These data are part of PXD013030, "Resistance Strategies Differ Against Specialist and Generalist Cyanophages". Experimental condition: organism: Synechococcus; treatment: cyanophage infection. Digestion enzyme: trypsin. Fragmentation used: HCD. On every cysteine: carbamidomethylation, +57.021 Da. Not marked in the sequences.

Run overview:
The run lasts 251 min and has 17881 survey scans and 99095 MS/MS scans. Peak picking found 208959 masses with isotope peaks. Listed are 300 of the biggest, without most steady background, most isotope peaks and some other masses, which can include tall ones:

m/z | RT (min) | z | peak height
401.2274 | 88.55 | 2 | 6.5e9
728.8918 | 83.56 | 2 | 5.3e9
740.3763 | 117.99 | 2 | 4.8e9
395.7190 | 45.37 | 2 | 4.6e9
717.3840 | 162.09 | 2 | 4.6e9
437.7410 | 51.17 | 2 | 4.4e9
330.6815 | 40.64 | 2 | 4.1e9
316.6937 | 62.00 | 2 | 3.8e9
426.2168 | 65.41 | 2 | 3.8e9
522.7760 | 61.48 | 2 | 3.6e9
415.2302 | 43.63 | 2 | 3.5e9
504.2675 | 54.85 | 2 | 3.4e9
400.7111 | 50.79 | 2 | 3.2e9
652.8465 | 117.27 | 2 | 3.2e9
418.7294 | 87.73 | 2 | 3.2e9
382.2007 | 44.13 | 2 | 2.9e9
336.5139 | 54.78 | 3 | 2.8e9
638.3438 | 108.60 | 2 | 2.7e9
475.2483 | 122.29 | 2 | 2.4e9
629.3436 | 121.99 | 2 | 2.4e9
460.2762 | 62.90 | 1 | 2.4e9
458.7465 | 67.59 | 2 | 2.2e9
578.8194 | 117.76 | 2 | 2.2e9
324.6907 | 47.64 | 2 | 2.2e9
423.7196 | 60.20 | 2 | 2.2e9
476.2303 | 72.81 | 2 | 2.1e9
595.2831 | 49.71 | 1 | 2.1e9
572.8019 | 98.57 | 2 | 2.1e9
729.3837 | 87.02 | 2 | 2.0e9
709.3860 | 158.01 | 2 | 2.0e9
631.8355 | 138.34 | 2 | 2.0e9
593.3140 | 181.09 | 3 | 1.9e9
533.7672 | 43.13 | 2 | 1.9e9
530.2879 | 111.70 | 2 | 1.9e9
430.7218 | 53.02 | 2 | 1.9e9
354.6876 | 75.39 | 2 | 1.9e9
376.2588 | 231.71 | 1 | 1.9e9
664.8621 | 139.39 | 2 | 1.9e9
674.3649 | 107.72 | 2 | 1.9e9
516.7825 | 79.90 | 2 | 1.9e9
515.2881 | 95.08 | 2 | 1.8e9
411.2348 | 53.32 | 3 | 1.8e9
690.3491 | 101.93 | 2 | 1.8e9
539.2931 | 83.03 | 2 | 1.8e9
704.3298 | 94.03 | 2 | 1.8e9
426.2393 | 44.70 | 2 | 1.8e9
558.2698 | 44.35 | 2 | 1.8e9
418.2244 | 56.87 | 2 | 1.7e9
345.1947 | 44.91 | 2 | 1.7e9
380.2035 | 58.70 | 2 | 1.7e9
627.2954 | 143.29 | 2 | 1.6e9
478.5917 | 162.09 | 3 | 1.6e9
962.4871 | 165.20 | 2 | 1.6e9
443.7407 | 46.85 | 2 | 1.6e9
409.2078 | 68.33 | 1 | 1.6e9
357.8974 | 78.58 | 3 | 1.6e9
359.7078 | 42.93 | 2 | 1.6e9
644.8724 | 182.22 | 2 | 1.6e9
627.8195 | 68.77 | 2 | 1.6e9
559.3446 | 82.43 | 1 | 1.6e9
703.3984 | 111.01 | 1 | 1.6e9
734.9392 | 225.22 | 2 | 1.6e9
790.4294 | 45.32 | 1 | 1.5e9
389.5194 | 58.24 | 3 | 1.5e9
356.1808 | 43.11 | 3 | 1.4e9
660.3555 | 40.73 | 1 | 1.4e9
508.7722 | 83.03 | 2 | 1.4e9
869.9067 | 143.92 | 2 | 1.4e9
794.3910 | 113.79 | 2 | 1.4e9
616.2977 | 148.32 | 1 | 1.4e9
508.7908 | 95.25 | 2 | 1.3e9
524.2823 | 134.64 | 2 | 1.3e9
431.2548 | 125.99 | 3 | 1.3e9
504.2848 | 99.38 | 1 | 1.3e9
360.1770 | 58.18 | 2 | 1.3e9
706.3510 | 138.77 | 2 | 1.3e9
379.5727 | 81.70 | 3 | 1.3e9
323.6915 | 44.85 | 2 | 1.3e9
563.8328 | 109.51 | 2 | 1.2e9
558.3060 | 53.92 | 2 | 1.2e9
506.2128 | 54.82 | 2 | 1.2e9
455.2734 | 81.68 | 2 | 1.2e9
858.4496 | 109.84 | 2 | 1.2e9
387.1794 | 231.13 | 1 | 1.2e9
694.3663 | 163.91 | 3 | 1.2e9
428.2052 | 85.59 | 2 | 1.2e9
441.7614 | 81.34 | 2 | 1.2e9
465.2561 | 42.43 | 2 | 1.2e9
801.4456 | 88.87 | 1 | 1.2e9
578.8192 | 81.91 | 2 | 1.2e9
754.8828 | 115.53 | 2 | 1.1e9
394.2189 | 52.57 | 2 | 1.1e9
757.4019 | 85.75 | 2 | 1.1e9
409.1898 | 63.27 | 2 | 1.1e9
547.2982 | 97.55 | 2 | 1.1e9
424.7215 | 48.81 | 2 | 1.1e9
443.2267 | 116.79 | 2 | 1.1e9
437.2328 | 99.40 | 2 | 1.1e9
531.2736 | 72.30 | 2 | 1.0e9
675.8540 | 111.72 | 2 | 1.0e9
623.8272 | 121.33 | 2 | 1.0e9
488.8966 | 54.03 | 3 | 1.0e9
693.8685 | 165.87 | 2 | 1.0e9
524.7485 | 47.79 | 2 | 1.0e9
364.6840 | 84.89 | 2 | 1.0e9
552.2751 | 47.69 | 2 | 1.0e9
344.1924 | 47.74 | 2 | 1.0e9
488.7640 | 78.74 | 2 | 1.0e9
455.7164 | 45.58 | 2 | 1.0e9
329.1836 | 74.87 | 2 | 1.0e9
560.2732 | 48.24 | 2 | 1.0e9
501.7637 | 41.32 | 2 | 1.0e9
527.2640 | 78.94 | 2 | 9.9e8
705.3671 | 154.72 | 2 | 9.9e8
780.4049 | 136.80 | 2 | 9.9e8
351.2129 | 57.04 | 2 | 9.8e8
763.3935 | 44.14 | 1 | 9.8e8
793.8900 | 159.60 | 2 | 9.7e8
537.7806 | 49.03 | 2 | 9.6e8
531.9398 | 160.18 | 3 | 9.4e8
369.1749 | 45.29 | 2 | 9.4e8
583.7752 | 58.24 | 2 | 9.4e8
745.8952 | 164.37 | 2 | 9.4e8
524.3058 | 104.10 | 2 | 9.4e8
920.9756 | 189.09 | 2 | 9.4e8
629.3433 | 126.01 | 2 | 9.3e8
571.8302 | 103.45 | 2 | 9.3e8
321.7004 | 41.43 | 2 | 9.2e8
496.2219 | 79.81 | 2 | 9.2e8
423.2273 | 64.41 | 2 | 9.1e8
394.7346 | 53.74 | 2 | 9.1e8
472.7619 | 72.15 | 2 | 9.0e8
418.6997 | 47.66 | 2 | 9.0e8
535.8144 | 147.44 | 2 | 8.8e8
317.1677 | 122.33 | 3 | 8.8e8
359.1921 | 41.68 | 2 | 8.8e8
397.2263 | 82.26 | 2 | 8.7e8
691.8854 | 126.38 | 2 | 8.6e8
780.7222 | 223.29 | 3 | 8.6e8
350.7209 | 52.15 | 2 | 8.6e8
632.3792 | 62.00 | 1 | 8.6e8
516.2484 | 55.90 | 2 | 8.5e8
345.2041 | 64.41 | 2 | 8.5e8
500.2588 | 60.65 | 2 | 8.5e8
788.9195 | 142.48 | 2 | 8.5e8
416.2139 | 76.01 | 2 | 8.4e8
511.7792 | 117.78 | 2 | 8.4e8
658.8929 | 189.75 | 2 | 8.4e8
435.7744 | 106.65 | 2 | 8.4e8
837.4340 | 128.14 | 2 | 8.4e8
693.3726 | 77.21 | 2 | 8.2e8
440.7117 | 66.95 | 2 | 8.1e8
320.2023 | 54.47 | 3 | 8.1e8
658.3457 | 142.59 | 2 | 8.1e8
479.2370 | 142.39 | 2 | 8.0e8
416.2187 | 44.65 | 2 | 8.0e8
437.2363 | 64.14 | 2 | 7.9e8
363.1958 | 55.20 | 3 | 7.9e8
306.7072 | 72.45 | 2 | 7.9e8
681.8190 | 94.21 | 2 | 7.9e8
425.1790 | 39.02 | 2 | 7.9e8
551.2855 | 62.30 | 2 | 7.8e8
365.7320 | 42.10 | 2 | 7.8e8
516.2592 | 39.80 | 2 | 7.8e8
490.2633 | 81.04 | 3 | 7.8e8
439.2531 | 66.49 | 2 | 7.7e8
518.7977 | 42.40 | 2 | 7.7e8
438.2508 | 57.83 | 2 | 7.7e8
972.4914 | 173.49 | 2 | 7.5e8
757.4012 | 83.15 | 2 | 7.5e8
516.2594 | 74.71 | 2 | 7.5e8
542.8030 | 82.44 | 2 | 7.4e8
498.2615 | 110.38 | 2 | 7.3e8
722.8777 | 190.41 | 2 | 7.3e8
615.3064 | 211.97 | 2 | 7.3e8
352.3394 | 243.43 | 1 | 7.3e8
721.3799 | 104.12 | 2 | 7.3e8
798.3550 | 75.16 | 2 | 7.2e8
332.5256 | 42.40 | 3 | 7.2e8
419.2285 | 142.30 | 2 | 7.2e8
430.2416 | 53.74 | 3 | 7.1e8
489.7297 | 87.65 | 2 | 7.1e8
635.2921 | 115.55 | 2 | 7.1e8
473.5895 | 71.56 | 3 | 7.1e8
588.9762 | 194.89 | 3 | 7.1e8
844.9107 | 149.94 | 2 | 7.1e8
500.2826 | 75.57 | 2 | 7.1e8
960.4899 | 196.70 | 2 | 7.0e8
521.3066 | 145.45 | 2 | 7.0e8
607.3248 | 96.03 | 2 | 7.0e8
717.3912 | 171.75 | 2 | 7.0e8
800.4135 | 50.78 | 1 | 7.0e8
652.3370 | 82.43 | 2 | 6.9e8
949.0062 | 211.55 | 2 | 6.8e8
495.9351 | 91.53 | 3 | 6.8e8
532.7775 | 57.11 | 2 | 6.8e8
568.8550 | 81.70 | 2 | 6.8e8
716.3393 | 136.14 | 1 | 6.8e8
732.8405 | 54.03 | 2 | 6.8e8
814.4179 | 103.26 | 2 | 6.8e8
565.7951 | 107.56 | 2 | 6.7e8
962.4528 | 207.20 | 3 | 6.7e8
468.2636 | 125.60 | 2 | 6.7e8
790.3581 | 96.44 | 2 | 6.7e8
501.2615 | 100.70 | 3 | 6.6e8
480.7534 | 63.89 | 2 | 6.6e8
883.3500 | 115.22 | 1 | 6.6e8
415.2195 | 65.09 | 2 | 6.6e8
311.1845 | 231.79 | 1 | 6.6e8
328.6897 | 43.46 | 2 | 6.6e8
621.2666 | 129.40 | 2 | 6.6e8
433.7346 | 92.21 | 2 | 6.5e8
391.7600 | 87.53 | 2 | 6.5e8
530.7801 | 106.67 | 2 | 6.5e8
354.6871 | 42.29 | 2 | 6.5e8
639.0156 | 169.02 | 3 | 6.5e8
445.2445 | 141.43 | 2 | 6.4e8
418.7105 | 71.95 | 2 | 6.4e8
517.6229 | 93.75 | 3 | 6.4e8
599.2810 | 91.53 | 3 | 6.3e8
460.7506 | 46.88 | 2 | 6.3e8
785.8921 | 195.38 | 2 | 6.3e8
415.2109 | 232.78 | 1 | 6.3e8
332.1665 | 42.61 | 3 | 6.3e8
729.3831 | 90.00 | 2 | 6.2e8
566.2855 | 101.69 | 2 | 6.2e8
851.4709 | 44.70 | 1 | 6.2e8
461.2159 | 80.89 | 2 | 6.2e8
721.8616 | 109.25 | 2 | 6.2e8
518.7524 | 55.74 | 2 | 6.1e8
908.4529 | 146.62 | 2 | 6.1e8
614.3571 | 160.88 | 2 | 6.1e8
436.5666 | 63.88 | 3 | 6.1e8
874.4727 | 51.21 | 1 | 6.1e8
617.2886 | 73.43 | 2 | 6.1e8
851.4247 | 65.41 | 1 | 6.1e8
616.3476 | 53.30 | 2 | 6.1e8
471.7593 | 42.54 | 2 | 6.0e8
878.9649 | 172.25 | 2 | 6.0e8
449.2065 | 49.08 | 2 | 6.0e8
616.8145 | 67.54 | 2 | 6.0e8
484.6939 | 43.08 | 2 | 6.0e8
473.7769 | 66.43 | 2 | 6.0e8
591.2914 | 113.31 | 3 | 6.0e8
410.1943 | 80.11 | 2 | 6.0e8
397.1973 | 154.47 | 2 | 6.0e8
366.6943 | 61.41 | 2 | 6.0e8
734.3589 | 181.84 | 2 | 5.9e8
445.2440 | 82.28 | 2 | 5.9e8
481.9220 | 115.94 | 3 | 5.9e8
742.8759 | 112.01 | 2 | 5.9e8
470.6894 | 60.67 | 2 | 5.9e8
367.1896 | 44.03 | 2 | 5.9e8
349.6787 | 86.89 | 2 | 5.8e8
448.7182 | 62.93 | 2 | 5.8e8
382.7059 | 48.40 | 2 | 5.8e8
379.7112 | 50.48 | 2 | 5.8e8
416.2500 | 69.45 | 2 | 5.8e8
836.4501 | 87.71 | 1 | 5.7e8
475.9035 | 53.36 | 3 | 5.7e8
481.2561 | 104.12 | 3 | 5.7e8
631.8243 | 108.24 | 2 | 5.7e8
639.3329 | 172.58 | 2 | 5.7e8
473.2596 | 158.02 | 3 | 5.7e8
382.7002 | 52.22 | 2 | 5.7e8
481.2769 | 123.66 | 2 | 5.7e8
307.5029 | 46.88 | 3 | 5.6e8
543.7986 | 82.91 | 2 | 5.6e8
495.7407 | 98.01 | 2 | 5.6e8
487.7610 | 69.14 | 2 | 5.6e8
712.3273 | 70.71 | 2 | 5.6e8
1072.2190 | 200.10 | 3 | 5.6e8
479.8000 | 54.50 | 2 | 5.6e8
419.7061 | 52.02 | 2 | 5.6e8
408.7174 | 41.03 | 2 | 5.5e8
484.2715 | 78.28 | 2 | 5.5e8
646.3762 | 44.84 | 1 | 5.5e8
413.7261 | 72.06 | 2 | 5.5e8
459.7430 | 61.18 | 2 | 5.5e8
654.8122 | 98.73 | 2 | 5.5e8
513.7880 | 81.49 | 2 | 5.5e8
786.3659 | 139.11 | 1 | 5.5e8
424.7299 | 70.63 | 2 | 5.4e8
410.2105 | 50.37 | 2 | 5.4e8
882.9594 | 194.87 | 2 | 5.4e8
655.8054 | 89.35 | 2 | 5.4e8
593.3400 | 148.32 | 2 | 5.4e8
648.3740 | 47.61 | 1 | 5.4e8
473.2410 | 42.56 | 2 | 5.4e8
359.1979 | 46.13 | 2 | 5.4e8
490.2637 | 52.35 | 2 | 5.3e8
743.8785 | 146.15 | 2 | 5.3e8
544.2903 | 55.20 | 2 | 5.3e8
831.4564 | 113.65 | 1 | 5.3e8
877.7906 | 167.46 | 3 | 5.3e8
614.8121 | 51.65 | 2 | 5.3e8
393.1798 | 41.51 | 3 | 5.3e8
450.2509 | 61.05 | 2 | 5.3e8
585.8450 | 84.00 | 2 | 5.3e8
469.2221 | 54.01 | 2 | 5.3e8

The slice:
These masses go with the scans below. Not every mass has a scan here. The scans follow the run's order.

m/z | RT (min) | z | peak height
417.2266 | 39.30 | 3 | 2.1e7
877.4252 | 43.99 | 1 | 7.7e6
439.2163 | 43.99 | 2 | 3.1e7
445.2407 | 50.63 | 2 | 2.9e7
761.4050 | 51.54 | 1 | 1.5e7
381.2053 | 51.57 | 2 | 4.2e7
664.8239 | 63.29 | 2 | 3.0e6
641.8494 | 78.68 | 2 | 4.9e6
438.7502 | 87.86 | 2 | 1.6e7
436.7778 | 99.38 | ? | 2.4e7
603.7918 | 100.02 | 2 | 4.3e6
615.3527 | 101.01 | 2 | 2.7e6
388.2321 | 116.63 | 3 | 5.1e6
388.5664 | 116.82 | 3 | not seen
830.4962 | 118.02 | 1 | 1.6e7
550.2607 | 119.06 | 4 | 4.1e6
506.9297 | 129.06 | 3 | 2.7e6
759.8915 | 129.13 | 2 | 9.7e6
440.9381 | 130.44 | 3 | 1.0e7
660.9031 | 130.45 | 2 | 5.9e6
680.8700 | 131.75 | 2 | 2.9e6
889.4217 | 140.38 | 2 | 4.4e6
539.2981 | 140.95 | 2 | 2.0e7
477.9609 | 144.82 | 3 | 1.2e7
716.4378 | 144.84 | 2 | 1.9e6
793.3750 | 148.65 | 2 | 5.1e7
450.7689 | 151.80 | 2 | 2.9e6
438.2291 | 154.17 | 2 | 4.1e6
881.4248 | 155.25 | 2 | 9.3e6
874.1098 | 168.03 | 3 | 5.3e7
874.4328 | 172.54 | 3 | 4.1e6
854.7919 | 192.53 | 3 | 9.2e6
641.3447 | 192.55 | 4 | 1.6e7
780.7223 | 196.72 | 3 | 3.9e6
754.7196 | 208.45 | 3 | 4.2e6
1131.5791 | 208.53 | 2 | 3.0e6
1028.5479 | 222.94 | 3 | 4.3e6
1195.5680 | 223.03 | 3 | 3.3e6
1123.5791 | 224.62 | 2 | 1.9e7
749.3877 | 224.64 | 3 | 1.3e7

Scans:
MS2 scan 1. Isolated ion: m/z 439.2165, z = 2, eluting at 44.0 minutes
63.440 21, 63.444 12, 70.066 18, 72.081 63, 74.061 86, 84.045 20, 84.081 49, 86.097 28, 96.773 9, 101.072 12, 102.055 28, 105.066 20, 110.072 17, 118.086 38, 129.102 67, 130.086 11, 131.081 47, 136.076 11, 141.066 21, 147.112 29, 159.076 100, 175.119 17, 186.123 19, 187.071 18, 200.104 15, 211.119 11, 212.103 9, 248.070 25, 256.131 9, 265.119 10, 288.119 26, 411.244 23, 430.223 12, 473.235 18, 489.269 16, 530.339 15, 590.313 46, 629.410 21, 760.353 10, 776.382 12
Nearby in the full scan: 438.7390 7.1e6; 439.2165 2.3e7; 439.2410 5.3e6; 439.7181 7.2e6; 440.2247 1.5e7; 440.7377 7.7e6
Peptide matches:
1. TGETGKDAV 99%
Fragment matches:
- 159.076: b2
- 74.061: a1
- 72.081: V immonium
- 84.081: K-NH3 immonium
- 131.081: a2
- 590.313: y6
- 118.086: y1
- 102.055: E immonium
- 288.119: b3
- 141.066: b2-H2O
- 84.045: E-H2O immonium
- 186.123: internal GK
- 187.071: internal GE
- 489.269: y5
- 776.382: y8
- 760.353: b8

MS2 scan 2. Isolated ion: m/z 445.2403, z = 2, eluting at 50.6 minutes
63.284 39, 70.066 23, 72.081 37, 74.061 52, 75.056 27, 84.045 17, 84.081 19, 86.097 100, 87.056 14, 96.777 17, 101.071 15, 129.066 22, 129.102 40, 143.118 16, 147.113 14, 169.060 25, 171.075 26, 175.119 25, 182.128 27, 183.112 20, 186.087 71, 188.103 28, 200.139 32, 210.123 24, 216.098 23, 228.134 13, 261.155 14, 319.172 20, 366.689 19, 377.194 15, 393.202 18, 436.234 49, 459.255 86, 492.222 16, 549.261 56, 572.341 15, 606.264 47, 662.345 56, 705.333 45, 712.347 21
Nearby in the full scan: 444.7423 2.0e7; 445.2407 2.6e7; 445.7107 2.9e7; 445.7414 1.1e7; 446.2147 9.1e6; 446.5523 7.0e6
Peptide matches:
1. QVITESGR 95%
Fragment matches:
- 86.097: L/I immonium
- 662.345: y6
- 549.261: y5
- 74.061: T immonium
- 436.234: prec-H2O++
- 72.081: V immonium
- 200.139: a2
- 175.119: y1
- 210.123: b2-H2O
- 216.098: y4-NH3++
- 319.172: y3
- 84.045: E-H2O immonium
- 101.071: a1
- 228.134: b2

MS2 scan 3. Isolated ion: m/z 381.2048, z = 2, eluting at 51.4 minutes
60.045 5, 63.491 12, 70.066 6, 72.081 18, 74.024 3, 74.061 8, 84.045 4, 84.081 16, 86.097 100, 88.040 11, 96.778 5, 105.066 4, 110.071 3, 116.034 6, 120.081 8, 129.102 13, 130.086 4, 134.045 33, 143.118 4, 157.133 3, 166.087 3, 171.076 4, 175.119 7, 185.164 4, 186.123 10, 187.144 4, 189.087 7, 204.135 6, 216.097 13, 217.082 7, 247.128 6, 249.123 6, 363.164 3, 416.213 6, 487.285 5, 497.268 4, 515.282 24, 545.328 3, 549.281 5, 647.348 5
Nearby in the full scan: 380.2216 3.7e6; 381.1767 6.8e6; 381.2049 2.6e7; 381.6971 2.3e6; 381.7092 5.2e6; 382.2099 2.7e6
Peptide matches:
1. KTGEVLD 95%
Fragment matches:
- 86.097: L/I immonium
- 134.045: y1
- 515.282: b5
- 72.081: V immonium
- 84.081: K-NH3 immonium
- 88.040: D immonium
- 74.061: T immonium
- 247.128: y2
- 116.034: y1-H2O
- 416.213: b4
- 487.285: a5
- 497.268: b5-H2O
- 84.045: E-H2O immonium

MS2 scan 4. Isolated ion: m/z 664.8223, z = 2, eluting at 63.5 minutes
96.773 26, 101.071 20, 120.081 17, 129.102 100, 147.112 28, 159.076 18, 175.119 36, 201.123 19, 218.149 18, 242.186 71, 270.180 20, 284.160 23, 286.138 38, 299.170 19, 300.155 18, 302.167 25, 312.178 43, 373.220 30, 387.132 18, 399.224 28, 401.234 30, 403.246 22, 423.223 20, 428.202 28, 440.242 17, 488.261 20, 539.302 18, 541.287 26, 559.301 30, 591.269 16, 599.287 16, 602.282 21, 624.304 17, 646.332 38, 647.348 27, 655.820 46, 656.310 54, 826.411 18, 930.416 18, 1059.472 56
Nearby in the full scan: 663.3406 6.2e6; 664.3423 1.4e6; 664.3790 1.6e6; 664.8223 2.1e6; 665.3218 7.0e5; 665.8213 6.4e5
Peptide matches:
1. QM[Oxidation]QVNLTADHR 90%
Fragment matches:
- 656.310: prec-NH3++
- 655.820: prec-H2O++
- 312.178: y2
- 175.119: y1
- 101.071: a1
- 387.132: b3-NH3
- 826.411: y7
- 599.287: y5

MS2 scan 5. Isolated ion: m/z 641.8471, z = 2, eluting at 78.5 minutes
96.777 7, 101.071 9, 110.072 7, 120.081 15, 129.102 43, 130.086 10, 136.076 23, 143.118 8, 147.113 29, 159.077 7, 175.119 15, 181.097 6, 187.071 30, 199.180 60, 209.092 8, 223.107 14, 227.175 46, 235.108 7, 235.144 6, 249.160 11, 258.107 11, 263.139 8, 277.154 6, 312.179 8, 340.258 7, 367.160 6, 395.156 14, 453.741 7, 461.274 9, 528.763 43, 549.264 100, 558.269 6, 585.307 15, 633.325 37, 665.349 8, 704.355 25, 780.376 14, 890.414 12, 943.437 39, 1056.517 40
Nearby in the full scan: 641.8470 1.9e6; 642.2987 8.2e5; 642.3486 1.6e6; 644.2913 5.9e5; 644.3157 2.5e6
Peptide matches:
1. LIIYDKDSSTK 98%
Fragment matches:
- 199.180: a2
- 227.175: b2
- 129.102: y1-H2O
- 528.763: y9++
- 1056.517: y9
- 943.437: y8
- 633.325: prec-NH3++
- 147.113: y1
- 136.076: Y immonium
- 585.307: y10++
- 780.376: y7
- 249.160: internal IY-CO
- 130.086: y1-NH3
- 665.349: y6
- 340.258: b3
- 277.154: internal IY

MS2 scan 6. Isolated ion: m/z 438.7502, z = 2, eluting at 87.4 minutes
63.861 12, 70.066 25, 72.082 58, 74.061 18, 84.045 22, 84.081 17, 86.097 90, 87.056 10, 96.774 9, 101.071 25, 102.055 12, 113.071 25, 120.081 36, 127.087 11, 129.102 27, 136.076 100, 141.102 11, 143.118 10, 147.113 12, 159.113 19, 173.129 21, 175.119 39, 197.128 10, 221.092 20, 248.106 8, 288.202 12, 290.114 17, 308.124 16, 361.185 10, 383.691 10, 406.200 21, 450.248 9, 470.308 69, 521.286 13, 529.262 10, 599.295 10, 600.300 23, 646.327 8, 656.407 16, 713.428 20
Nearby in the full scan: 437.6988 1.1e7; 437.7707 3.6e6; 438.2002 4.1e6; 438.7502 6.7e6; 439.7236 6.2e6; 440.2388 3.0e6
Peptide matches:
1. YGSVPVVR 99%
Fragment matches:
- 136.076: Y immonium
- 470.308: y4
- 72.082: V immonium
- 175.119: y1
- 70.066: P immonium
- 713.428: y7
- 221.092: b2
- 290.114: b3-H2O
- 656.407: y6
- 308.124: b3
- 197.128: internal VP

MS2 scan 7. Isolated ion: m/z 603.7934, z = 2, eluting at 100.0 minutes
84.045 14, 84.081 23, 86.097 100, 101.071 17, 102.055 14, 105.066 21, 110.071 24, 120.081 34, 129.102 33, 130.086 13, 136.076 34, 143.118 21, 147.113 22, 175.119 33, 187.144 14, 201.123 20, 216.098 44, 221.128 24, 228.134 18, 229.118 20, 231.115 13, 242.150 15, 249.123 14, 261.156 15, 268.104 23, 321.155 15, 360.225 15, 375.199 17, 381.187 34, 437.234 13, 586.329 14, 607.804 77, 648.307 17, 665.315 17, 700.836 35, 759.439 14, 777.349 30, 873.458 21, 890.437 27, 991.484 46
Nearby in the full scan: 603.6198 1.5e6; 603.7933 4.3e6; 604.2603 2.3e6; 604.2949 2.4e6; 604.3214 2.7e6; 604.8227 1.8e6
Peptide matches:
1. SQTLECIAER 99%
Fragment matches:
- 86.097: L/I immonium
- 991.484: y8
- 216.098: b2
- 175.119: y1
- 777.349: y6
- 890.437: y7
- 648.307: y5
- 101.071: Q immonium
- 375.199: y3
- 84.045: E-H2O immonium
- 102.055: E immonium

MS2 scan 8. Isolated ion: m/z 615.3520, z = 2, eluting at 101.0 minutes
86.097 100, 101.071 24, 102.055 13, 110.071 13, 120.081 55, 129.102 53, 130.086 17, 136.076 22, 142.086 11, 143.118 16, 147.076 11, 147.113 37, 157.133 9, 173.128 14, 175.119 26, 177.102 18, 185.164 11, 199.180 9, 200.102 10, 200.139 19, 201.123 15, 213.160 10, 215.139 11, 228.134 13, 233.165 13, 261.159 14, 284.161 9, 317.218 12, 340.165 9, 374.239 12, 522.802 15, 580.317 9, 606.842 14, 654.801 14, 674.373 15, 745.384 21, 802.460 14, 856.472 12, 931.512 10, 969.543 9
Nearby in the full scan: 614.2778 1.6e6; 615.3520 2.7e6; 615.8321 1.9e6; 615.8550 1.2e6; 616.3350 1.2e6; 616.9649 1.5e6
Peptide matches:
1. FLVQRPDGGIK 90%
Fragment matches:
- 86.097: L/I immonium
- 120.081: F immonium
- 129.102: y1-H2O
- 147.113: y1
- 101.071: Q immonium
- 130.086: y1-NH3
- 261.159: b2
- 606.842: prec-NH3++
- 228.134: internal GGI
- 233.165: a2
- 317.218: y3
- 374.239: y4
- 856.472: b7
- 969.543: y9

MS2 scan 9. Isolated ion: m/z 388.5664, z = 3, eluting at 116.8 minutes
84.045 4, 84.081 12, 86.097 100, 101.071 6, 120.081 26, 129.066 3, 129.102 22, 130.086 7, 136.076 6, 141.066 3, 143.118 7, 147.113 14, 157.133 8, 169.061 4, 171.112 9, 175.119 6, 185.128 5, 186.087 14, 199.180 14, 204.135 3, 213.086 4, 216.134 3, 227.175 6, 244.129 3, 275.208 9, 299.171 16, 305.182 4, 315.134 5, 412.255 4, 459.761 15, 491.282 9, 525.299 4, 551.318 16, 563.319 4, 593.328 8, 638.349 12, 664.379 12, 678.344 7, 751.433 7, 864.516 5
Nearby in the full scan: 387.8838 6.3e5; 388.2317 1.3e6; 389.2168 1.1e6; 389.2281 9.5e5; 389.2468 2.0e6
Peptide matches:
1. LGQLLFTDKK with an M+1 precursor 99%
Fragment matches:
- 86.097: L/I immonium
- 120.081: F immonium
- 129.102: y1-H2O
- 299.171: b3
- 147.113: y1
- 199.180: internal LL-CO
- 186.087: internal GQ
- 84.081: K-NH3 immonium
- 638.349: y5
- 275.208: y2
- 491.282: y4
- 171.112: b2
- 130.086: y1-NH3
- 143.118: a2
- 751.433: y6
- 101.071: Q immonium
- 227.175: internal LL
- 864.516: y7
- 412.255: b4
- 84.045: Q-NH3 immonium
- 525.299: y9++
- 244.129: internal DK
- 216.134: internal DK-CO

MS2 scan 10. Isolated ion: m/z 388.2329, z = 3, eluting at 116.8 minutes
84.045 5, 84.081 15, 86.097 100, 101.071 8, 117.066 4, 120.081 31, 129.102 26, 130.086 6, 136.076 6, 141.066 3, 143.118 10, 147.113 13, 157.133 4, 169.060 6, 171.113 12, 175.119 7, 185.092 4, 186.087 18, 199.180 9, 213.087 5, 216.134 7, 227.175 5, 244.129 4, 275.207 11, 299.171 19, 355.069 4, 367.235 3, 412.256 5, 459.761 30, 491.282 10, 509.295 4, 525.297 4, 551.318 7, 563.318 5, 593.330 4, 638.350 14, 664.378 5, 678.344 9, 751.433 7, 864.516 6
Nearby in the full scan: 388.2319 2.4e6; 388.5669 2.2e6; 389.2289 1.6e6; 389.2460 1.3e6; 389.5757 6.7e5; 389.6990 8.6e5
Peptide matches:
1. LGQLLFTDKK 99%
Fragment matches:
- 86.097: L/I immonium
- 120.081: F immonium
- 129.102: y1-H2O
- 299.171: b3
- 186.087: internal GQ
- 84.081: K-NH3 immonium
- 638.350: y5
- 147.113: y1
- 171.113: b2
- 275.207: y2
- 143.118: a2
- 491.282: y4
- 199.180: internal LL-CO
- 101.071: Q immonium
- 751.433: y6
- 216.134: internal DK-CO
- 130.086: y1-NH3
- 864.516: y7
- 227.175: internal LL
- 412.256: b4
- 84.045: Q-NH3 immonium
- 525.297: y9++
- 244.129: internal DK

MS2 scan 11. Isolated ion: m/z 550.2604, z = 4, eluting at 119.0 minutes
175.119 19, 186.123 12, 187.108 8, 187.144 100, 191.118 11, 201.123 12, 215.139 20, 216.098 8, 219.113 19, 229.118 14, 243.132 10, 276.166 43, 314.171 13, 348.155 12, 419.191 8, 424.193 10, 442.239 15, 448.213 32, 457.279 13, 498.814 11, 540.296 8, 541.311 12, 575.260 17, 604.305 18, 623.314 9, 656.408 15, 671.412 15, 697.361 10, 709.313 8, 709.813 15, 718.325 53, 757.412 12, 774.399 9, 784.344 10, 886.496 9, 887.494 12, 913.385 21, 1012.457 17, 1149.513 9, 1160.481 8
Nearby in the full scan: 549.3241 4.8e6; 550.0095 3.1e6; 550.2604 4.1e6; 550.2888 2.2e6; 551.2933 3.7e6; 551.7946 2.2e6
Peptide matches:
1. NKDDVKEVATGFECGVGTDR with an M+1 precursor 60%
Fragment matches:
- 448.213: y4
- 175.119: y1
- 604.305: y6
- 216.098: y4-NH3++

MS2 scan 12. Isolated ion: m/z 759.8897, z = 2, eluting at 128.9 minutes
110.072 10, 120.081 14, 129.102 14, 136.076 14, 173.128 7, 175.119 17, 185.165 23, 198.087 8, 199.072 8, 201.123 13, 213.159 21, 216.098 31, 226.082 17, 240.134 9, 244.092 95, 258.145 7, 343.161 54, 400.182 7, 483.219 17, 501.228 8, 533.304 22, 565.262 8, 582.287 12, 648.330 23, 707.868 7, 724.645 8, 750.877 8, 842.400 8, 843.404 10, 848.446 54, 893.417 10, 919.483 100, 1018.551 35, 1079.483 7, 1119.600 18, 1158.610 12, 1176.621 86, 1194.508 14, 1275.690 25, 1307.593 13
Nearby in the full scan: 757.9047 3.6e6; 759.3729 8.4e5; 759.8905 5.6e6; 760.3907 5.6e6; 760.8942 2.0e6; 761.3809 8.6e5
Peptide matches:
1. NEVGTVASIDTSGIR 99%
Fragment matches:
- 919.483: y9
- 244.092: b2
- 1176.621: y12
- 343.161: b3
- 848.446: y8
- 1018.551: y10
- 216.098: a2
- 1275.690: y13
- 648.330: y6
- 533.304: y5
- 1119.600: y11
- 226.082: b2-H2O
- 175.119: y1
- 483.219: b5-H2O
- 201.123: internal TV
- 1158.610: y12-H2O
- 582.287: b6-H2O
- 240.134: internal VGT-H2O
- 501.228: b5
- 400.182: b4
- 258.145: internal VGT
- 173.128: internal TV-CO

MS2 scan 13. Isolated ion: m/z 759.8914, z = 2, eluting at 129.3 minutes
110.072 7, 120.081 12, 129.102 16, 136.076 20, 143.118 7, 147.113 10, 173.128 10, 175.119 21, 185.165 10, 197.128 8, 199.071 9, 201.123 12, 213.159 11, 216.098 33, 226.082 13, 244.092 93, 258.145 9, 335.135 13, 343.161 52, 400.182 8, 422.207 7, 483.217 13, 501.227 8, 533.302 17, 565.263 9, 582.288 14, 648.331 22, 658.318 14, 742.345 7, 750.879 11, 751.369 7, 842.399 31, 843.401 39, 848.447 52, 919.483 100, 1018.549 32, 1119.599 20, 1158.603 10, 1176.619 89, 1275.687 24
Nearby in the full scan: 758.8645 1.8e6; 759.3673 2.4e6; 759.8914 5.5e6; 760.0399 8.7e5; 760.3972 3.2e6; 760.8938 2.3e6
The same precursor as scan 12 and at about the same time. Shared peaks include scan 12's y5, y6, y8, y9, y10, y11, y12 and y13.
Peptide matches:
1. NEVGTVASIDTSGIR 99%
Fragment matches:
- 919.483: y9
- 244.092: b2
- 1176.619: y12
- 848.447: y8
- 343.161: b3
- 216.098: a2
- 1018.549: y10
- 1275.687: y13
- 648.331: y6
- 175.119: y1
- 1119.599: y11
- 533.302: y5
- 582.288: b6-H2O
- 226.082: b2-H2O
- 483.217: b5-H2O
- 201.123: internal TV
- 750.879: prec-H2O++
- 1158.603: y12-H2O
- 173.128: internal TV-CO
- 258.145: internal VGT
- 400.182: b4
- 501.227: b5

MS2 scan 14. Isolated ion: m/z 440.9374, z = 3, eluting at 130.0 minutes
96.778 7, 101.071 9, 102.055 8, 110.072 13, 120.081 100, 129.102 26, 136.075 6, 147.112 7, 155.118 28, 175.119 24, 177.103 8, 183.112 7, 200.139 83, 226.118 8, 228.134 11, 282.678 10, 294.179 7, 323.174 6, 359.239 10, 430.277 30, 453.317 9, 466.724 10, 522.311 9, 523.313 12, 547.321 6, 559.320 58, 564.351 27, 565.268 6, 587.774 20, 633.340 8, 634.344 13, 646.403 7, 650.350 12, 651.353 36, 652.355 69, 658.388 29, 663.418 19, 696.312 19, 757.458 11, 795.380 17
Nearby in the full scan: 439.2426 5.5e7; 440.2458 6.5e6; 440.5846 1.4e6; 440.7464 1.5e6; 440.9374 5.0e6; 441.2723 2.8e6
Peptide matches:
1. KLPPQVVEAALR 99%
Fragment matches:
- 559.320: y5
- 430.277: y4
- 658.388: y6
- 564.351: b5
- 175.119: y1
- 663.418: b6
- 650.350: internal PPQVVE
- 757.458: y7
- 282.678: b5++
- 359.239: y3
- 101.071: Q immonium
- 102.055: E immonium
- 547.321: b5-NH3

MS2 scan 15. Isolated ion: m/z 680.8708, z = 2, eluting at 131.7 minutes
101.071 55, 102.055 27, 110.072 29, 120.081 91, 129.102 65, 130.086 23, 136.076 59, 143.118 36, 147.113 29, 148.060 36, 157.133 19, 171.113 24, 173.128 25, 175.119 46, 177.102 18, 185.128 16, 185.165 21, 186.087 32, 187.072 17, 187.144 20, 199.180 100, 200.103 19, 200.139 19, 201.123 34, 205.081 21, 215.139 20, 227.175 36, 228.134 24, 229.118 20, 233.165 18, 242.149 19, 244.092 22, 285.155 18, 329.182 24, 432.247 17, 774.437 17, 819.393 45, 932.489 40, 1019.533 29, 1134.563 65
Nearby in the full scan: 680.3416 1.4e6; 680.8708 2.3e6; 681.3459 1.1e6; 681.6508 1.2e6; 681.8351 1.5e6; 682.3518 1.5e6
Peptide matches:
1. LLDSSATQLGLDK 95%
Fragment matches:
- 199.180: a2
- 1134.563: y11
- 129.102: y1-H2O
- 101.071: Q immonium
- 227.175: b2
- 147.113: y1
- 1019.533: y10
- 130.086: y1-NH3
- 432.247: y4
- 774.437: y7

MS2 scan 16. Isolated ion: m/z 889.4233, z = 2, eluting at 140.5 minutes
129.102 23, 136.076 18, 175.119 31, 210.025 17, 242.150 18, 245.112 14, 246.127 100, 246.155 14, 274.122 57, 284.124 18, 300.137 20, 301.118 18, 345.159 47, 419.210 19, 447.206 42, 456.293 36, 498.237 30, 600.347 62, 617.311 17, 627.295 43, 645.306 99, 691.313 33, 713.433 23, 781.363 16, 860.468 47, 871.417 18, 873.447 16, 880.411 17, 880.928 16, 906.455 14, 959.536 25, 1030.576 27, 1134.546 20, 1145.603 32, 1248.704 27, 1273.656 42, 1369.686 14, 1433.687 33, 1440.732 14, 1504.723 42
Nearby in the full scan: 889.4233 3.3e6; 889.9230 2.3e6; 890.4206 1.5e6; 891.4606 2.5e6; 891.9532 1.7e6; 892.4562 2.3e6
Peptide matches:
1. CIACGADAVM[Oxidation]IGSPIAR 99%
Fragment matches:
- 246.127: a2
- 600.347: y6
- 274.122: b2
- 345.159: b3
- 860.468: y8
- 1273.656: y13
- 1504.723: y15
- 456.293: y4
- 1433.687: y14
- 1145.603: y11
- 175.119: y1
- 1030.576: y10
- 959.536: y9
- 713.433: y7
- 880.411: prec-H2O++
- 1440.732: y15-CH4SO
- 1369.686: y14-CH4SO
- 246.155: y2

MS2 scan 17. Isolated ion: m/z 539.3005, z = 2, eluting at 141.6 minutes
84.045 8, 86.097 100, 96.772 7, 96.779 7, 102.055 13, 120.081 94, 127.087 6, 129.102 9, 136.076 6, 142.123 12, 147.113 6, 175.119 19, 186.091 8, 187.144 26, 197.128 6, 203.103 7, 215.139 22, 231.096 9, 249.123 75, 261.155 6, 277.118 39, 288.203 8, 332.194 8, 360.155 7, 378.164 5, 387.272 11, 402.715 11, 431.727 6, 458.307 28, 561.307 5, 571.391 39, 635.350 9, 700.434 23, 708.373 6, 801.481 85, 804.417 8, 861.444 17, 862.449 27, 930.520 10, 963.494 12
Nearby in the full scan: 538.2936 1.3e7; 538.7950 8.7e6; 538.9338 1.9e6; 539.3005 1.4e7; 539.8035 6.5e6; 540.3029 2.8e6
Peptide matches:
1. FETELAVIR 99%
Fragment matches:
- 86.097: L/I immonium
- 120.081: F immonium
- 801.481: y7
- 249.123: a2
- 277.118: b2
- 571.391: y5
- 458.307: y4
- 700.434: y6
- 175.119: y1
- 102.055: E immonium
- 387.272: y3
- 930.520: y8
- 231.096: internal ET
- 84.045: E-H2O immonium
- 288.203: y2
- 203.103: internal ET-CO
- 360.155: b3-H2O
- 378.164: b3

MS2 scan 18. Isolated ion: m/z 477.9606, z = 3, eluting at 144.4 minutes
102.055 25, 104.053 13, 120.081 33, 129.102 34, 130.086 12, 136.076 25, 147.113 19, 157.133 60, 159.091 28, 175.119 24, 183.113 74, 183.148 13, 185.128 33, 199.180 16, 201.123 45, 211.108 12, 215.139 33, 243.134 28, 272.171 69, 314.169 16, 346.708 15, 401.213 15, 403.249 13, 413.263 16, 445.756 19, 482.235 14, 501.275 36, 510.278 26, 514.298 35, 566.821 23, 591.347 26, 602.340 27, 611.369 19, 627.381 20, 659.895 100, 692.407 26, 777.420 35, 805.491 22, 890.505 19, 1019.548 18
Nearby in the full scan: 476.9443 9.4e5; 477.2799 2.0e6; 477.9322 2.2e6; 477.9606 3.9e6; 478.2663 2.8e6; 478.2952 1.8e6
Peptide matches:
1. LPERPVLLIEPR 99%
Fragment matches:
- 659.895: y11++
- 272.171: y2
- 514.298: y4
- 692.407: b6
- 102.055: E immonium
- 175.119: y1
- 805.491: b7
- 627.381: y5
- 611.369: y10++
- 401.213: y3
- 346.708: b6++
- 403.249: b7++
- 183.148: a2
Another precursor seems to contribute: EVALELWNTTKK/3 at m/z 477.93, with y1 147.113, y5 591.347, y6 777.420, y7 890.505, y8 1019.548

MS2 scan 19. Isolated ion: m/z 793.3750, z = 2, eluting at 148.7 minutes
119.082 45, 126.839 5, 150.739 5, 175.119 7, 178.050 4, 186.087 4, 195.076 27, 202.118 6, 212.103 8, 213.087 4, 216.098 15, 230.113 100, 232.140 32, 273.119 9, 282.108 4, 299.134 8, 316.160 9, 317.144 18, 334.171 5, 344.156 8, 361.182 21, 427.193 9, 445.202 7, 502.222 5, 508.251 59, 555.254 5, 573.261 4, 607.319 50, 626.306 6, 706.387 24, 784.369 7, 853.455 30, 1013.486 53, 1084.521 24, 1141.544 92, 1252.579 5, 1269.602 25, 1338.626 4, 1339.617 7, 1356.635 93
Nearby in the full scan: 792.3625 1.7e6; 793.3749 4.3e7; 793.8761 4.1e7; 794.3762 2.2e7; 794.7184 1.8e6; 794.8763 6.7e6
Peptide matches:
1. TQSQGACFVVFEGR 99%
Fragment matches:
- 230.113: b2
- 1356.635: y12
- 1141.544: y10
- 508.251: y4
- 1013.486: y8
- 607.319: y5
- 232.140: y2
- 853.455: y7
- 1269.602: y11
- 706.387: y6
- 1084.521: y9
- 361.182: y3
- 317.144: b3
- 216.098: internal QS
- 273.119: internal SQG
- 427.193: b4-H2O
- 299.134: b3-H2O
- 344.156: y3-NH3
- 212.103: b2-H2O
- 445.202: b4
- 784.369: prec-H2O++
- 1339.617: y12-NH3
- 175.119: y1
- 202.118: a2
- 626.306: y11-H2O++
- 1252.579: y11-NH3
- 502.222: b5
- 555.254: b6-H2O
- 186.087: internal QG
- 573.261: b6
- 1338.626: y12-H2O
- 213.087: b2-NH3

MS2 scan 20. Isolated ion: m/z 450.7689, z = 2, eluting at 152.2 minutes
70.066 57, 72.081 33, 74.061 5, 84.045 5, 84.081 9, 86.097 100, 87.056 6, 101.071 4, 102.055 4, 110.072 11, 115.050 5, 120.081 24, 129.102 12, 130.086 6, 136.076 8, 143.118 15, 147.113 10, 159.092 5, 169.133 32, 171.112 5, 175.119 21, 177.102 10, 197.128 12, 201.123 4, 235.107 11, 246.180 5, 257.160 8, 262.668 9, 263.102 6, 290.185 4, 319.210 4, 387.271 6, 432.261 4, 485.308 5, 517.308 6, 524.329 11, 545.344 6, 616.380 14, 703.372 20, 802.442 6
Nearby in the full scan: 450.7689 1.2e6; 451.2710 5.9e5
Peptide matches:
1. GGGLALWVK 99%
Fragment matches:
- 86.097: L/I immonium
- 72.081: V immonium
- 616.380: y5
- 129.102: y1-H2O
- 147.113: y1
- 84.081: K-NH3 immonium
- 87.056: a2
- 545.344: y4
- 130.086: y1-NH3
- 159.092: W immonium
- 115.050: b2
- 246.180: y2
- 432.261: y3

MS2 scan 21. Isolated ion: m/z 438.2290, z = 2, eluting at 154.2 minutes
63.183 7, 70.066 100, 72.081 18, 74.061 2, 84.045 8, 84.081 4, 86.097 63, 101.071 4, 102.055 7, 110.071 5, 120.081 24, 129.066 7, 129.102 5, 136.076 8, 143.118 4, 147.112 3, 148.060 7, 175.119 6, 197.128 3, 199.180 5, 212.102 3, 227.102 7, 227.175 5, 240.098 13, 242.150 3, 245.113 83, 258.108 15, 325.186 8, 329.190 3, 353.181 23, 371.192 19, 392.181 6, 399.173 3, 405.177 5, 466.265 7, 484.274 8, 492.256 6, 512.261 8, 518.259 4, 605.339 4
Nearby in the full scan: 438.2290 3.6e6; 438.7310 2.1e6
Peptide matches:
1. EQIIFPE 80%
2. EQLIFPE 15%
Mass alone cannot separate the I and L versions.
Fragment matches, taking the likeliest candidate:
- 70.066: P immonium
- 245.113: y2
- 86.097: L/I immonium
- 120.081: F immonium
- 353.181: b3-H2O
- 371.192: b3
- 258.108: b2
- 240.098: b2-H2O
- 84.045: E-H2O immonium
- 484.274: b4
- 466.265: b4-H2O
- 148.060: y1
- 227.102: y2-H2O
- 102.055: a1
- 392.181: y3
- 227.175: internal II
- 199.180: internal II-CO
- 101.071: Q immonium
- 242.150: internal QI

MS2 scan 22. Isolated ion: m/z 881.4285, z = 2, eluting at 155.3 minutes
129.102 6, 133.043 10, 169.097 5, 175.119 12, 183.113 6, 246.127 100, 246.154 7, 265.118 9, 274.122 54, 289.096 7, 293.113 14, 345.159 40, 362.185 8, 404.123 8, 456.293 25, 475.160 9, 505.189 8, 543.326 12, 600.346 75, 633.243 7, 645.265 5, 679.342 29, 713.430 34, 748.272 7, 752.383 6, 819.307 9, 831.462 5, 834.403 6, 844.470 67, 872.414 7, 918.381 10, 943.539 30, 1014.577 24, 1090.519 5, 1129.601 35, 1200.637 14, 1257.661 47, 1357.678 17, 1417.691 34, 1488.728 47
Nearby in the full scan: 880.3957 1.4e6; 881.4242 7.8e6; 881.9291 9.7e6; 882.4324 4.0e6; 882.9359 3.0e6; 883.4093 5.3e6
Relative to scan 16, the neutral mass is about 15.99 Da lighter. The peaks in common include scan 16's b2, b3, y1, y2, y4, y6 and y7. Moved by the same mass: that scan's y8 to 844.470, y9 to 943.539, y10 to 1014.577, y11 to 1129.601, y13 to 1257.661.
Peptide matches:
1. CIACGADAVMIGSPIAR 99%
Fragment matches:
- 246.127: a2
- 600.346: y6
- 844.470: y8
- 274.122: b2
- 1488.728: y15
- 1257.661: y13
- 345.159: b3
- 1129.601: y11
- 1417.691: y14
- 713.430: y7
- 943.539: y9
- 456.293: y4
- 1014.577: y10
- 1200.637: y12
- 543.326: y5
- 175.119: y1
- 918.381: b9
- 133.043: a1
- 819.307: b8
- 404.123: internal CGAD
- 505.189: b4
- 748.272: b7
- 289.096: internal ACG
- 246.154: y2
- 633.243: b6
- 872.414: prec-H2O++

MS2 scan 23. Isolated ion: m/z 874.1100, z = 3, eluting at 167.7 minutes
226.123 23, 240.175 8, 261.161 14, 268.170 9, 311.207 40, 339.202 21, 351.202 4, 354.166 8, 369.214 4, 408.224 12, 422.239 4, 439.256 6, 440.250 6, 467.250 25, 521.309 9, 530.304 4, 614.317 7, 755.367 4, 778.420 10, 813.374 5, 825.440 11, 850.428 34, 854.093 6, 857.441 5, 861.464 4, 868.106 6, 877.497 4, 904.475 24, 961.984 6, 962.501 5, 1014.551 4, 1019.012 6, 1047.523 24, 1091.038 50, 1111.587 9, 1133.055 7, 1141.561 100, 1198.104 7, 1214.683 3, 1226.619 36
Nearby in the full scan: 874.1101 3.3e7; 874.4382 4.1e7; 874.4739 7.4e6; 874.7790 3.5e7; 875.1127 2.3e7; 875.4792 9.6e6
Peptide matches:
1. APGITSGNDSAPLRGDAYVTFGLGQR 99%
Fragment matches:
- 1141.561: y22++
- 1091.038: y21++
- 311.207: a4
- 1226.619: y11
- 850.428: y25+++
- 1047.523: y20++
- 904.475: y17++
- 339.202: b4
- 825.440: y15++
- 778.420: y7
- 1111.587: y10
- 1133.055: y22-NH3++
- 1198.104: y23++
- 961.984: y18++
- 440.250: b5
- 1019.012: y19++
- 868.106: prec-H2O+++
- 813.374: b9
- 755.367: b16++
- 530.304: y5
- 369.214: internal PGIT
- 877.497: y8
- 422.239: b5-H2O

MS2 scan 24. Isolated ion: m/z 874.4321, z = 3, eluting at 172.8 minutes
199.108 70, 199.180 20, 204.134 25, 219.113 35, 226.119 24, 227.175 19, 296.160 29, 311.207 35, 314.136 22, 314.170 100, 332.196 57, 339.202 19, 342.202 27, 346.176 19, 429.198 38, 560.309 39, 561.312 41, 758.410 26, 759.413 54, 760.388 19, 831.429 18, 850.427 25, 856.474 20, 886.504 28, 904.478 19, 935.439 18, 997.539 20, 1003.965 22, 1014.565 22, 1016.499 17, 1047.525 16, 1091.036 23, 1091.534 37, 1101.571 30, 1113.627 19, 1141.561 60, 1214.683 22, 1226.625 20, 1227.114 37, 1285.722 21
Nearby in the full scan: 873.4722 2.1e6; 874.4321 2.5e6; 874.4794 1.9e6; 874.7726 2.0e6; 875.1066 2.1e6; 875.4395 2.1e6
Peptide matches:
1. APGITSGNDSAPLRGDAYVTFGLGQR with an M+1 precursor 30%
2. APGITSGN[Deamidated]DSAPLRGDAYVTFGLGQR 10%
The 1 Da shift has two readings: isotope or deamidation.
Fragment matches, taking the likeliest candidate:
- 1141.561: y22++
- 1091.534: y21++ isotope
- 311.207: a4
- 850.427: y25+++
- 226.119: b3
- 1091.036: y21++
- 1226.625: y11
- 904.478: y17++
- 339.202: b4
- 1047.525: y20++

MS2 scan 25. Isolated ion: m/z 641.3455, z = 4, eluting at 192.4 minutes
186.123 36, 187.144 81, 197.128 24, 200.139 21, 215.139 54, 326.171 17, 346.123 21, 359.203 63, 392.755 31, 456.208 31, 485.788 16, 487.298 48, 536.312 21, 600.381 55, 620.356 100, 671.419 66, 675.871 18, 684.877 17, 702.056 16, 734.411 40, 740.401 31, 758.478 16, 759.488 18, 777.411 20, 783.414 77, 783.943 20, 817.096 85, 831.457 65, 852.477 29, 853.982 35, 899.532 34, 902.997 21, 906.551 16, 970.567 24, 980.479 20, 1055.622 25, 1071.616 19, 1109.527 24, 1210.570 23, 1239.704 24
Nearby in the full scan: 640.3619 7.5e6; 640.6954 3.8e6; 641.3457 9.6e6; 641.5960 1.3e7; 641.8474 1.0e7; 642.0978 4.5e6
Peptide matches:
1. ITEDLWTHVVEPATADLALKPSR 99%
Fragment matches:
- 620.356: y12++
- 817.096: y22+++
- 187.144: a2
- 783.414: y21+++
- 671.419: y6
- 359.203: y3
- 600.381: y5
- 215.139: b2
- 487.298: y4
- 734.411: y14++
- 899.532: y8
- 392.755: y7++
- 740.401: y20+++
- 456.208: internal PATAD
- 852.477: y16++
- 197.128: b2-H2O
- 970.567: y9
- 1239.704: y12
- 902.997: y17++
- 536.312: y10++
- 346.123: internal TED
- 783.943: y15++
- 1071.616: y10
- 675.871: y13-H2O++
- 326.171: b3-H2O
- 684.877: y13++
- 702.056: y19+++
- 485.788: y9++

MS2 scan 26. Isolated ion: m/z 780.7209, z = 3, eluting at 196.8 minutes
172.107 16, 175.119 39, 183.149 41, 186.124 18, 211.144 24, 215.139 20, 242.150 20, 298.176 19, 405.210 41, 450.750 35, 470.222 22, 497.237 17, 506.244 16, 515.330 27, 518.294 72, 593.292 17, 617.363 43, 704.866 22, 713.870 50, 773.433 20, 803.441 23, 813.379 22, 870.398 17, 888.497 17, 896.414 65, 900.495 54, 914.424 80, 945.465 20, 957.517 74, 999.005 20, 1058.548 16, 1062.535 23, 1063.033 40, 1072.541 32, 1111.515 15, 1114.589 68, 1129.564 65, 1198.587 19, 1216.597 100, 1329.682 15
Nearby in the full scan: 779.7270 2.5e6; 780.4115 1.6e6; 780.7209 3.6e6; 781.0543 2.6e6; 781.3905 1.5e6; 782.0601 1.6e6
Peptide matches:
1. SSFKDTFTPLSGDGPWVLTER 99%
Fragment matches:
- 1216.597: y11
- 914.424: b8
- 957.517: y8
- 518.294: y4
- 1129.564: y10
- 896.414: b8-H2O
- 900.495: y7
- 713.870: y13++
- 617.363: y5
- 405.210: y3
- 183.149: internal PL-CO
- 175.119: y1
- 450.750: y7++
- 1072.541: y9
- 211.144: internal PL
- 803.441: y6
- 704.866: y13-H2O++
- 470.222: internal PLSGD
- 813.379: b7
- 215.139: internal LT
- 298.176: internal PLS
- 1198.587: y11-H2O
- 497.237: b9-H2O++
- 506.244: b9++
- 1329.682: y12

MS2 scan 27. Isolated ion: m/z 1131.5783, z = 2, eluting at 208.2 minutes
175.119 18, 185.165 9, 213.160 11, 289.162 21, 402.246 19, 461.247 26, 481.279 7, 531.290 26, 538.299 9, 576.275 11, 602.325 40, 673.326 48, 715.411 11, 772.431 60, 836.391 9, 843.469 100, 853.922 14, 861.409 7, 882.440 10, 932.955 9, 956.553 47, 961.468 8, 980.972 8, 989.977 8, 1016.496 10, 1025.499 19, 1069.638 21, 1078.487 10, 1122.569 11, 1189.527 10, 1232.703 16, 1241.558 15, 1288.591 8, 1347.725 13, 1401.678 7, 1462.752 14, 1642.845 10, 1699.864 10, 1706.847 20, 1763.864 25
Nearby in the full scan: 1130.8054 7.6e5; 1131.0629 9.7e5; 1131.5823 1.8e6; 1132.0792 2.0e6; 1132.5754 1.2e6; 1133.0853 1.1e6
Peptide matches:
1. LVAGGTGPM[Oxidation]DDYLIAGLAEINR 90%
2. LVAGGTGP[Oxidation]MDDYLIAGLAEINR 10%
The fragments leave the site open.
Fragment matches, taking the likeliest candidate:
- 843.469: y8
- 772.431: y7
- 956.553: y9
- 602.325: y5
- 531.290: y4
- 1763.864: y16
- 1069.638: y10
- 289.162: y2
- 1706.847: y15
- 1025.499: y20++
- 402.246: y3
- 175.119: y1
- 1232.703: y11
- 853.922: y15++
- 1462.752: y13
- 1347.725: y12
- 1122.569: prec-H2O++
- 715.411: y6
- 213.160: b2
- 1699.864: y16-CH4SO
- 1016.496: y20-H2O++
- 882.440: y16++
- 1642.845: y15-CH4SO
- 185.165: a2
- 932.955: y17++
- 538.299: b7-H2O
- 989.977: y19++
- 961.468: y18++
- 1288.591: b13-H2O
- 980.972: y19-H2O++
- 481.279: b6-H2O
- 1401.678: b14-H2O

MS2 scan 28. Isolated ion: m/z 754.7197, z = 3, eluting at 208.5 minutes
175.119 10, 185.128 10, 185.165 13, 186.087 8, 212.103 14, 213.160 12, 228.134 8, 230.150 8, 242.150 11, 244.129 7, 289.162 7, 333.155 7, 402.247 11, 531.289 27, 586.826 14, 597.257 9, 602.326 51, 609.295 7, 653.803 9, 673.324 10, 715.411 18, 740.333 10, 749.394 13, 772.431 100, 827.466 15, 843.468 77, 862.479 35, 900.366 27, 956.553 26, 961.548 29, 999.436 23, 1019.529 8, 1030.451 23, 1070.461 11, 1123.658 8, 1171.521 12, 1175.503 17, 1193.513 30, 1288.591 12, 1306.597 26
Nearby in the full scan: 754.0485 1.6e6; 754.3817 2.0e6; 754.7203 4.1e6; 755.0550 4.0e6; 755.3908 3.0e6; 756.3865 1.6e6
The same neutral mass as scan 27, in a different charge state and at about the same time. The peaks in common include scan 27's y2, y3, y4, y5, y6, y7, y8 and y9.
Peptide matches:
1. LVAGGTGPM[Oxidation]DDYLIAGLAEINR 95%
2. LVAGGTGP[Oxidation]MDDYLIAGLAEINR 5%
The fragments leave the site open.
Fragment matches, taking the likeliest candidate:
- 772.431: y7
- 843.468: y8
- 602.326: y5
- 1193.513: b12
- 531.289: y4
- 1306.597: b13
- 956.553: y9
- 1030.451: b11
- 715.411: y6
- 1175.503: b12-H2O
- 185.165: a2
- 1288.591: b13-H2O
- 213.160: b2
- 242.150: internal IAG
- 402.247: y3
- 175.119: y1
- 185.128: internal IA
- 186.087: internal AGG
- 228.134: internal IN
- 289.162: y2

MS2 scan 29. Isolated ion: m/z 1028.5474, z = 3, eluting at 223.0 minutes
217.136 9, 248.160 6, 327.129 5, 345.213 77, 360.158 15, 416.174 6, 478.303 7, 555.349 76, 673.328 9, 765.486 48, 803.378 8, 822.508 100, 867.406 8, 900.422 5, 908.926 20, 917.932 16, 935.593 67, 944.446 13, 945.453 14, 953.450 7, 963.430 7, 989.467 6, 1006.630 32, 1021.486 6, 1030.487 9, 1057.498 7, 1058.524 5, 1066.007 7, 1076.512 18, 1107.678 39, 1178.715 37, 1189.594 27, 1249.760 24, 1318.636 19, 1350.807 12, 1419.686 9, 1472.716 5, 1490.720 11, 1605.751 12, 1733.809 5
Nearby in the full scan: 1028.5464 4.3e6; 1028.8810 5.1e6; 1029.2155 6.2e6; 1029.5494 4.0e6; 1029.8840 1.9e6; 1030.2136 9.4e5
Peptide matches:
1. MLDLSCDKIIETADQTAATAIGPIPLPTK 90%
Fragment matches:
- 822.508: y8
- 345.213: y3
- 555.349: y5
- 935.593: y9
- 765.486: y7
- 1107.678: y11
- 1178.715: y12
- 1006.630: y10
- 1189.594: b10
- 1249.760: y13
- 908.926: b16-H2O++
- 1318.636: b11
- 1076.512: b9
- 917.932: b16++
- 360.158: b3
- 944.446: b17-H2O++
- 1350.807: y14
- 1605.751: b14
- 1490.720: b13
- 1030.487: b19-H2O++
- 217.136: a2
- 1419.686: b12
- 803.378: b14++
- 867.406: b15++
- 1066.007: b20-H2O++
- 953.450: b17++
- 963.430: b8
- 248.160: y2
- 1733.809: b15
- 1472.716: b13-H2O

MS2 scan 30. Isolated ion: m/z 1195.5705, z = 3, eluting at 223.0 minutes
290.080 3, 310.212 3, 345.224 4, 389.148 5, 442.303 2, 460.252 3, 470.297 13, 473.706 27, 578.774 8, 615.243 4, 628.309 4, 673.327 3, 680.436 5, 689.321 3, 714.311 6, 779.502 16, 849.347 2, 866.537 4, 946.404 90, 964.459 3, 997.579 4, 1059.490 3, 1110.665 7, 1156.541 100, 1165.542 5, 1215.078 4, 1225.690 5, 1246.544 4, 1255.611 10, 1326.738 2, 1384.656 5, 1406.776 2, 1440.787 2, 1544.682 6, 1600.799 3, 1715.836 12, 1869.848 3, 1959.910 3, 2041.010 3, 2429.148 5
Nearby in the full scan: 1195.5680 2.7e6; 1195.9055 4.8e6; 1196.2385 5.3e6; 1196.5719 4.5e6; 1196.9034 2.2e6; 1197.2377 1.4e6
Peptide matches:
1. KLDIPLVSMLDTNCDPDLCEVPIPCNDDAVR 90%
Fragment matches:
- 1156.541: y10
- 946.404: y8
- 473.706: y8++
- 779.502: b7
- 470.297: b4
- 1715.836: b15
- 1255.611: y11
- 578.774: y10++
- 1110.665: b10
- 714.311: internal PDLCEV
- 1544.682: y13
- 1384.656: y12
- 389.148: internal DLC
- 680.436: b6
- 1225.690: b11
- 1165.542: b20++
- 2429.148: b21
- 615.243: internal PDLCE
- 1215.078: b21++
- 997.579: b9
- 345.224: y3
- 866.537: b8
- 628.309: y11++
- 290.080: internal CE
- 2041.010: b18
- 689.321: y6
- 460.252: y4
- 1869.848: y16
- 310.212: internal PLV
- 964.459: b17++
- 1059.490: y9
- 1600.799: b14
- 1326.738: b12
- 442.303: a4
- 1440.787: b13
- 849.347: y7

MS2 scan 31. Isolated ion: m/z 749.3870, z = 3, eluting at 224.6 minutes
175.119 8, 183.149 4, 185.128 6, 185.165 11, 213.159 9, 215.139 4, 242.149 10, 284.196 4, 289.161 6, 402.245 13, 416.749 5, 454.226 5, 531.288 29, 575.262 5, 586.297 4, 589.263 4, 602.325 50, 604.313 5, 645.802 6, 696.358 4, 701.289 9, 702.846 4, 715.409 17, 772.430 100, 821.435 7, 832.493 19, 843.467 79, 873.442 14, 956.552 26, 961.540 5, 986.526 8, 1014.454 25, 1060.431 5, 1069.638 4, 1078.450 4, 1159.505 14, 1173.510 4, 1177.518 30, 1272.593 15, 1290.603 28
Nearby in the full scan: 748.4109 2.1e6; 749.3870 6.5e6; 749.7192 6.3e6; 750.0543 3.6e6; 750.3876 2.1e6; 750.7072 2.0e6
Relative to scan 28, the neutral mass is about 16.00 Da lighter. The peaks in common include that scan's y2, y3, y4, y5, y6, y7, y8 and y9. Moved by the same mass: that scan's b11 to 1014.454, b12 to 1177.518, b13 to 1290.603.
Peptide matches:
1. LVAGGTGPMDDYLIAGLAEINR 99%
Fragment matches:
- 772.430: y7
- 843.467: y8
- 602.325: y5
- 1177.518: b12
- 531.288: y4
- 1290.603: b13
- 956.552: y9
- 1014.454: b11
- 715.409: y6
- 1272.593: b13-H2O
- 1159.505: b12-H2O
- 402.245: y3
- 185.165: a2
- 242.149: internal IAG
- 213.159: b2
- 175.119: y1
- 185.128: internal IA
- 289.161: y2
- 284.196: b3
- 1069.638: y10

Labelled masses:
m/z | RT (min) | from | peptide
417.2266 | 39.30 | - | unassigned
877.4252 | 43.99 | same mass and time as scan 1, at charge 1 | TGETGKDAV
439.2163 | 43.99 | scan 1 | TGETGKDAV
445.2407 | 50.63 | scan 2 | QVITESGR
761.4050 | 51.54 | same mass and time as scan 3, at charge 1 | KTGEVLD
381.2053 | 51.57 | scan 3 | KTGEVLD
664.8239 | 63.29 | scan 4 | QM[Oxidation]QVNLTADHR
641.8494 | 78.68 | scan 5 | LIIYDKDSSTK
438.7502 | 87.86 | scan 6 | YGSVPVVR
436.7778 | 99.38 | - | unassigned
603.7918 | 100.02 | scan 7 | SQTLECIAER
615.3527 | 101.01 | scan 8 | FLVQRPDGGIK
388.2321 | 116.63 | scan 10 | LGQLLFTDKK
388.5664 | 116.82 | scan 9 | LGQLLFTDKK with an M+1 precursor
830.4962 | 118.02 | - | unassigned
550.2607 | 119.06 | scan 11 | NKDDVKEVATGFECGVGTDR with an M+1 precursor (uncertain)
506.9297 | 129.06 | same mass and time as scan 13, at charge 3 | NEVGTVASIDTSGIR
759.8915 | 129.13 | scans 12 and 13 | NEVGTVASIDTSGIR
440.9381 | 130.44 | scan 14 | KLPPQVVEAALR
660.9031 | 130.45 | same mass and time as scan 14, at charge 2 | KLPPQVVEAALR
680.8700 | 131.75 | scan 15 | LLDSSATQLGLDK
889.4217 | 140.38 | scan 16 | CIACGADAVM[Oxidation]IGSPIAR
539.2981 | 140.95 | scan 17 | FETELAVIR
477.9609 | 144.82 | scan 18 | LPERPVLLIEPR
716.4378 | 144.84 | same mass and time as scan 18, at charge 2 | LPERPVLLIEPR
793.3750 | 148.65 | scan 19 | TQSQGACFVVFEGR
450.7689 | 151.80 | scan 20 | GGGLALWVK
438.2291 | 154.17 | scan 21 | EQIIFPE (I or L uncertain)
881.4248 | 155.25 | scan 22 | CIACGADAVMIGSPIAR
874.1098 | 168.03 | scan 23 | APGITSGNDSAPLRGDAYVTFGLGQR
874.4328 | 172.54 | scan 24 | APGITSGNDSAPLRGDAYVTFGLGQR with an M+1 precursor (only a guess)
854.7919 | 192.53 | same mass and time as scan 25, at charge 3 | ITEDLWTHVVEPATADLALKPSR
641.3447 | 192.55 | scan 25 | ITEDLWTHVVEPATADLALKPSR
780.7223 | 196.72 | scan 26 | SSFKDTFTPLSGDGPWVLTER
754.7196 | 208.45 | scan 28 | LVAGGTGPM[Oxidation]DDYLIAGLAEINR (site uncertain)
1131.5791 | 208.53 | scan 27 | LVAGGTGPM[Oxidation]DDYLIAGLAEINR (site uncertain)
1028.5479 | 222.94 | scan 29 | MLDLSCDKIIETADQTAATAIGPIPLPTK
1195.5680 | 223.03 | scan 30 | KLDIPLVSMLDTNCDPDLCEVPIPCNDDAVR
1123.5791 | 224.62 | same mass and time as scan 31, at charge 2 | LVAGGTGPMDDYLIAGLAEINR
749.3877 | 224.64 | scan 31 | LVAGGTGPMDDYLIAGLAEINR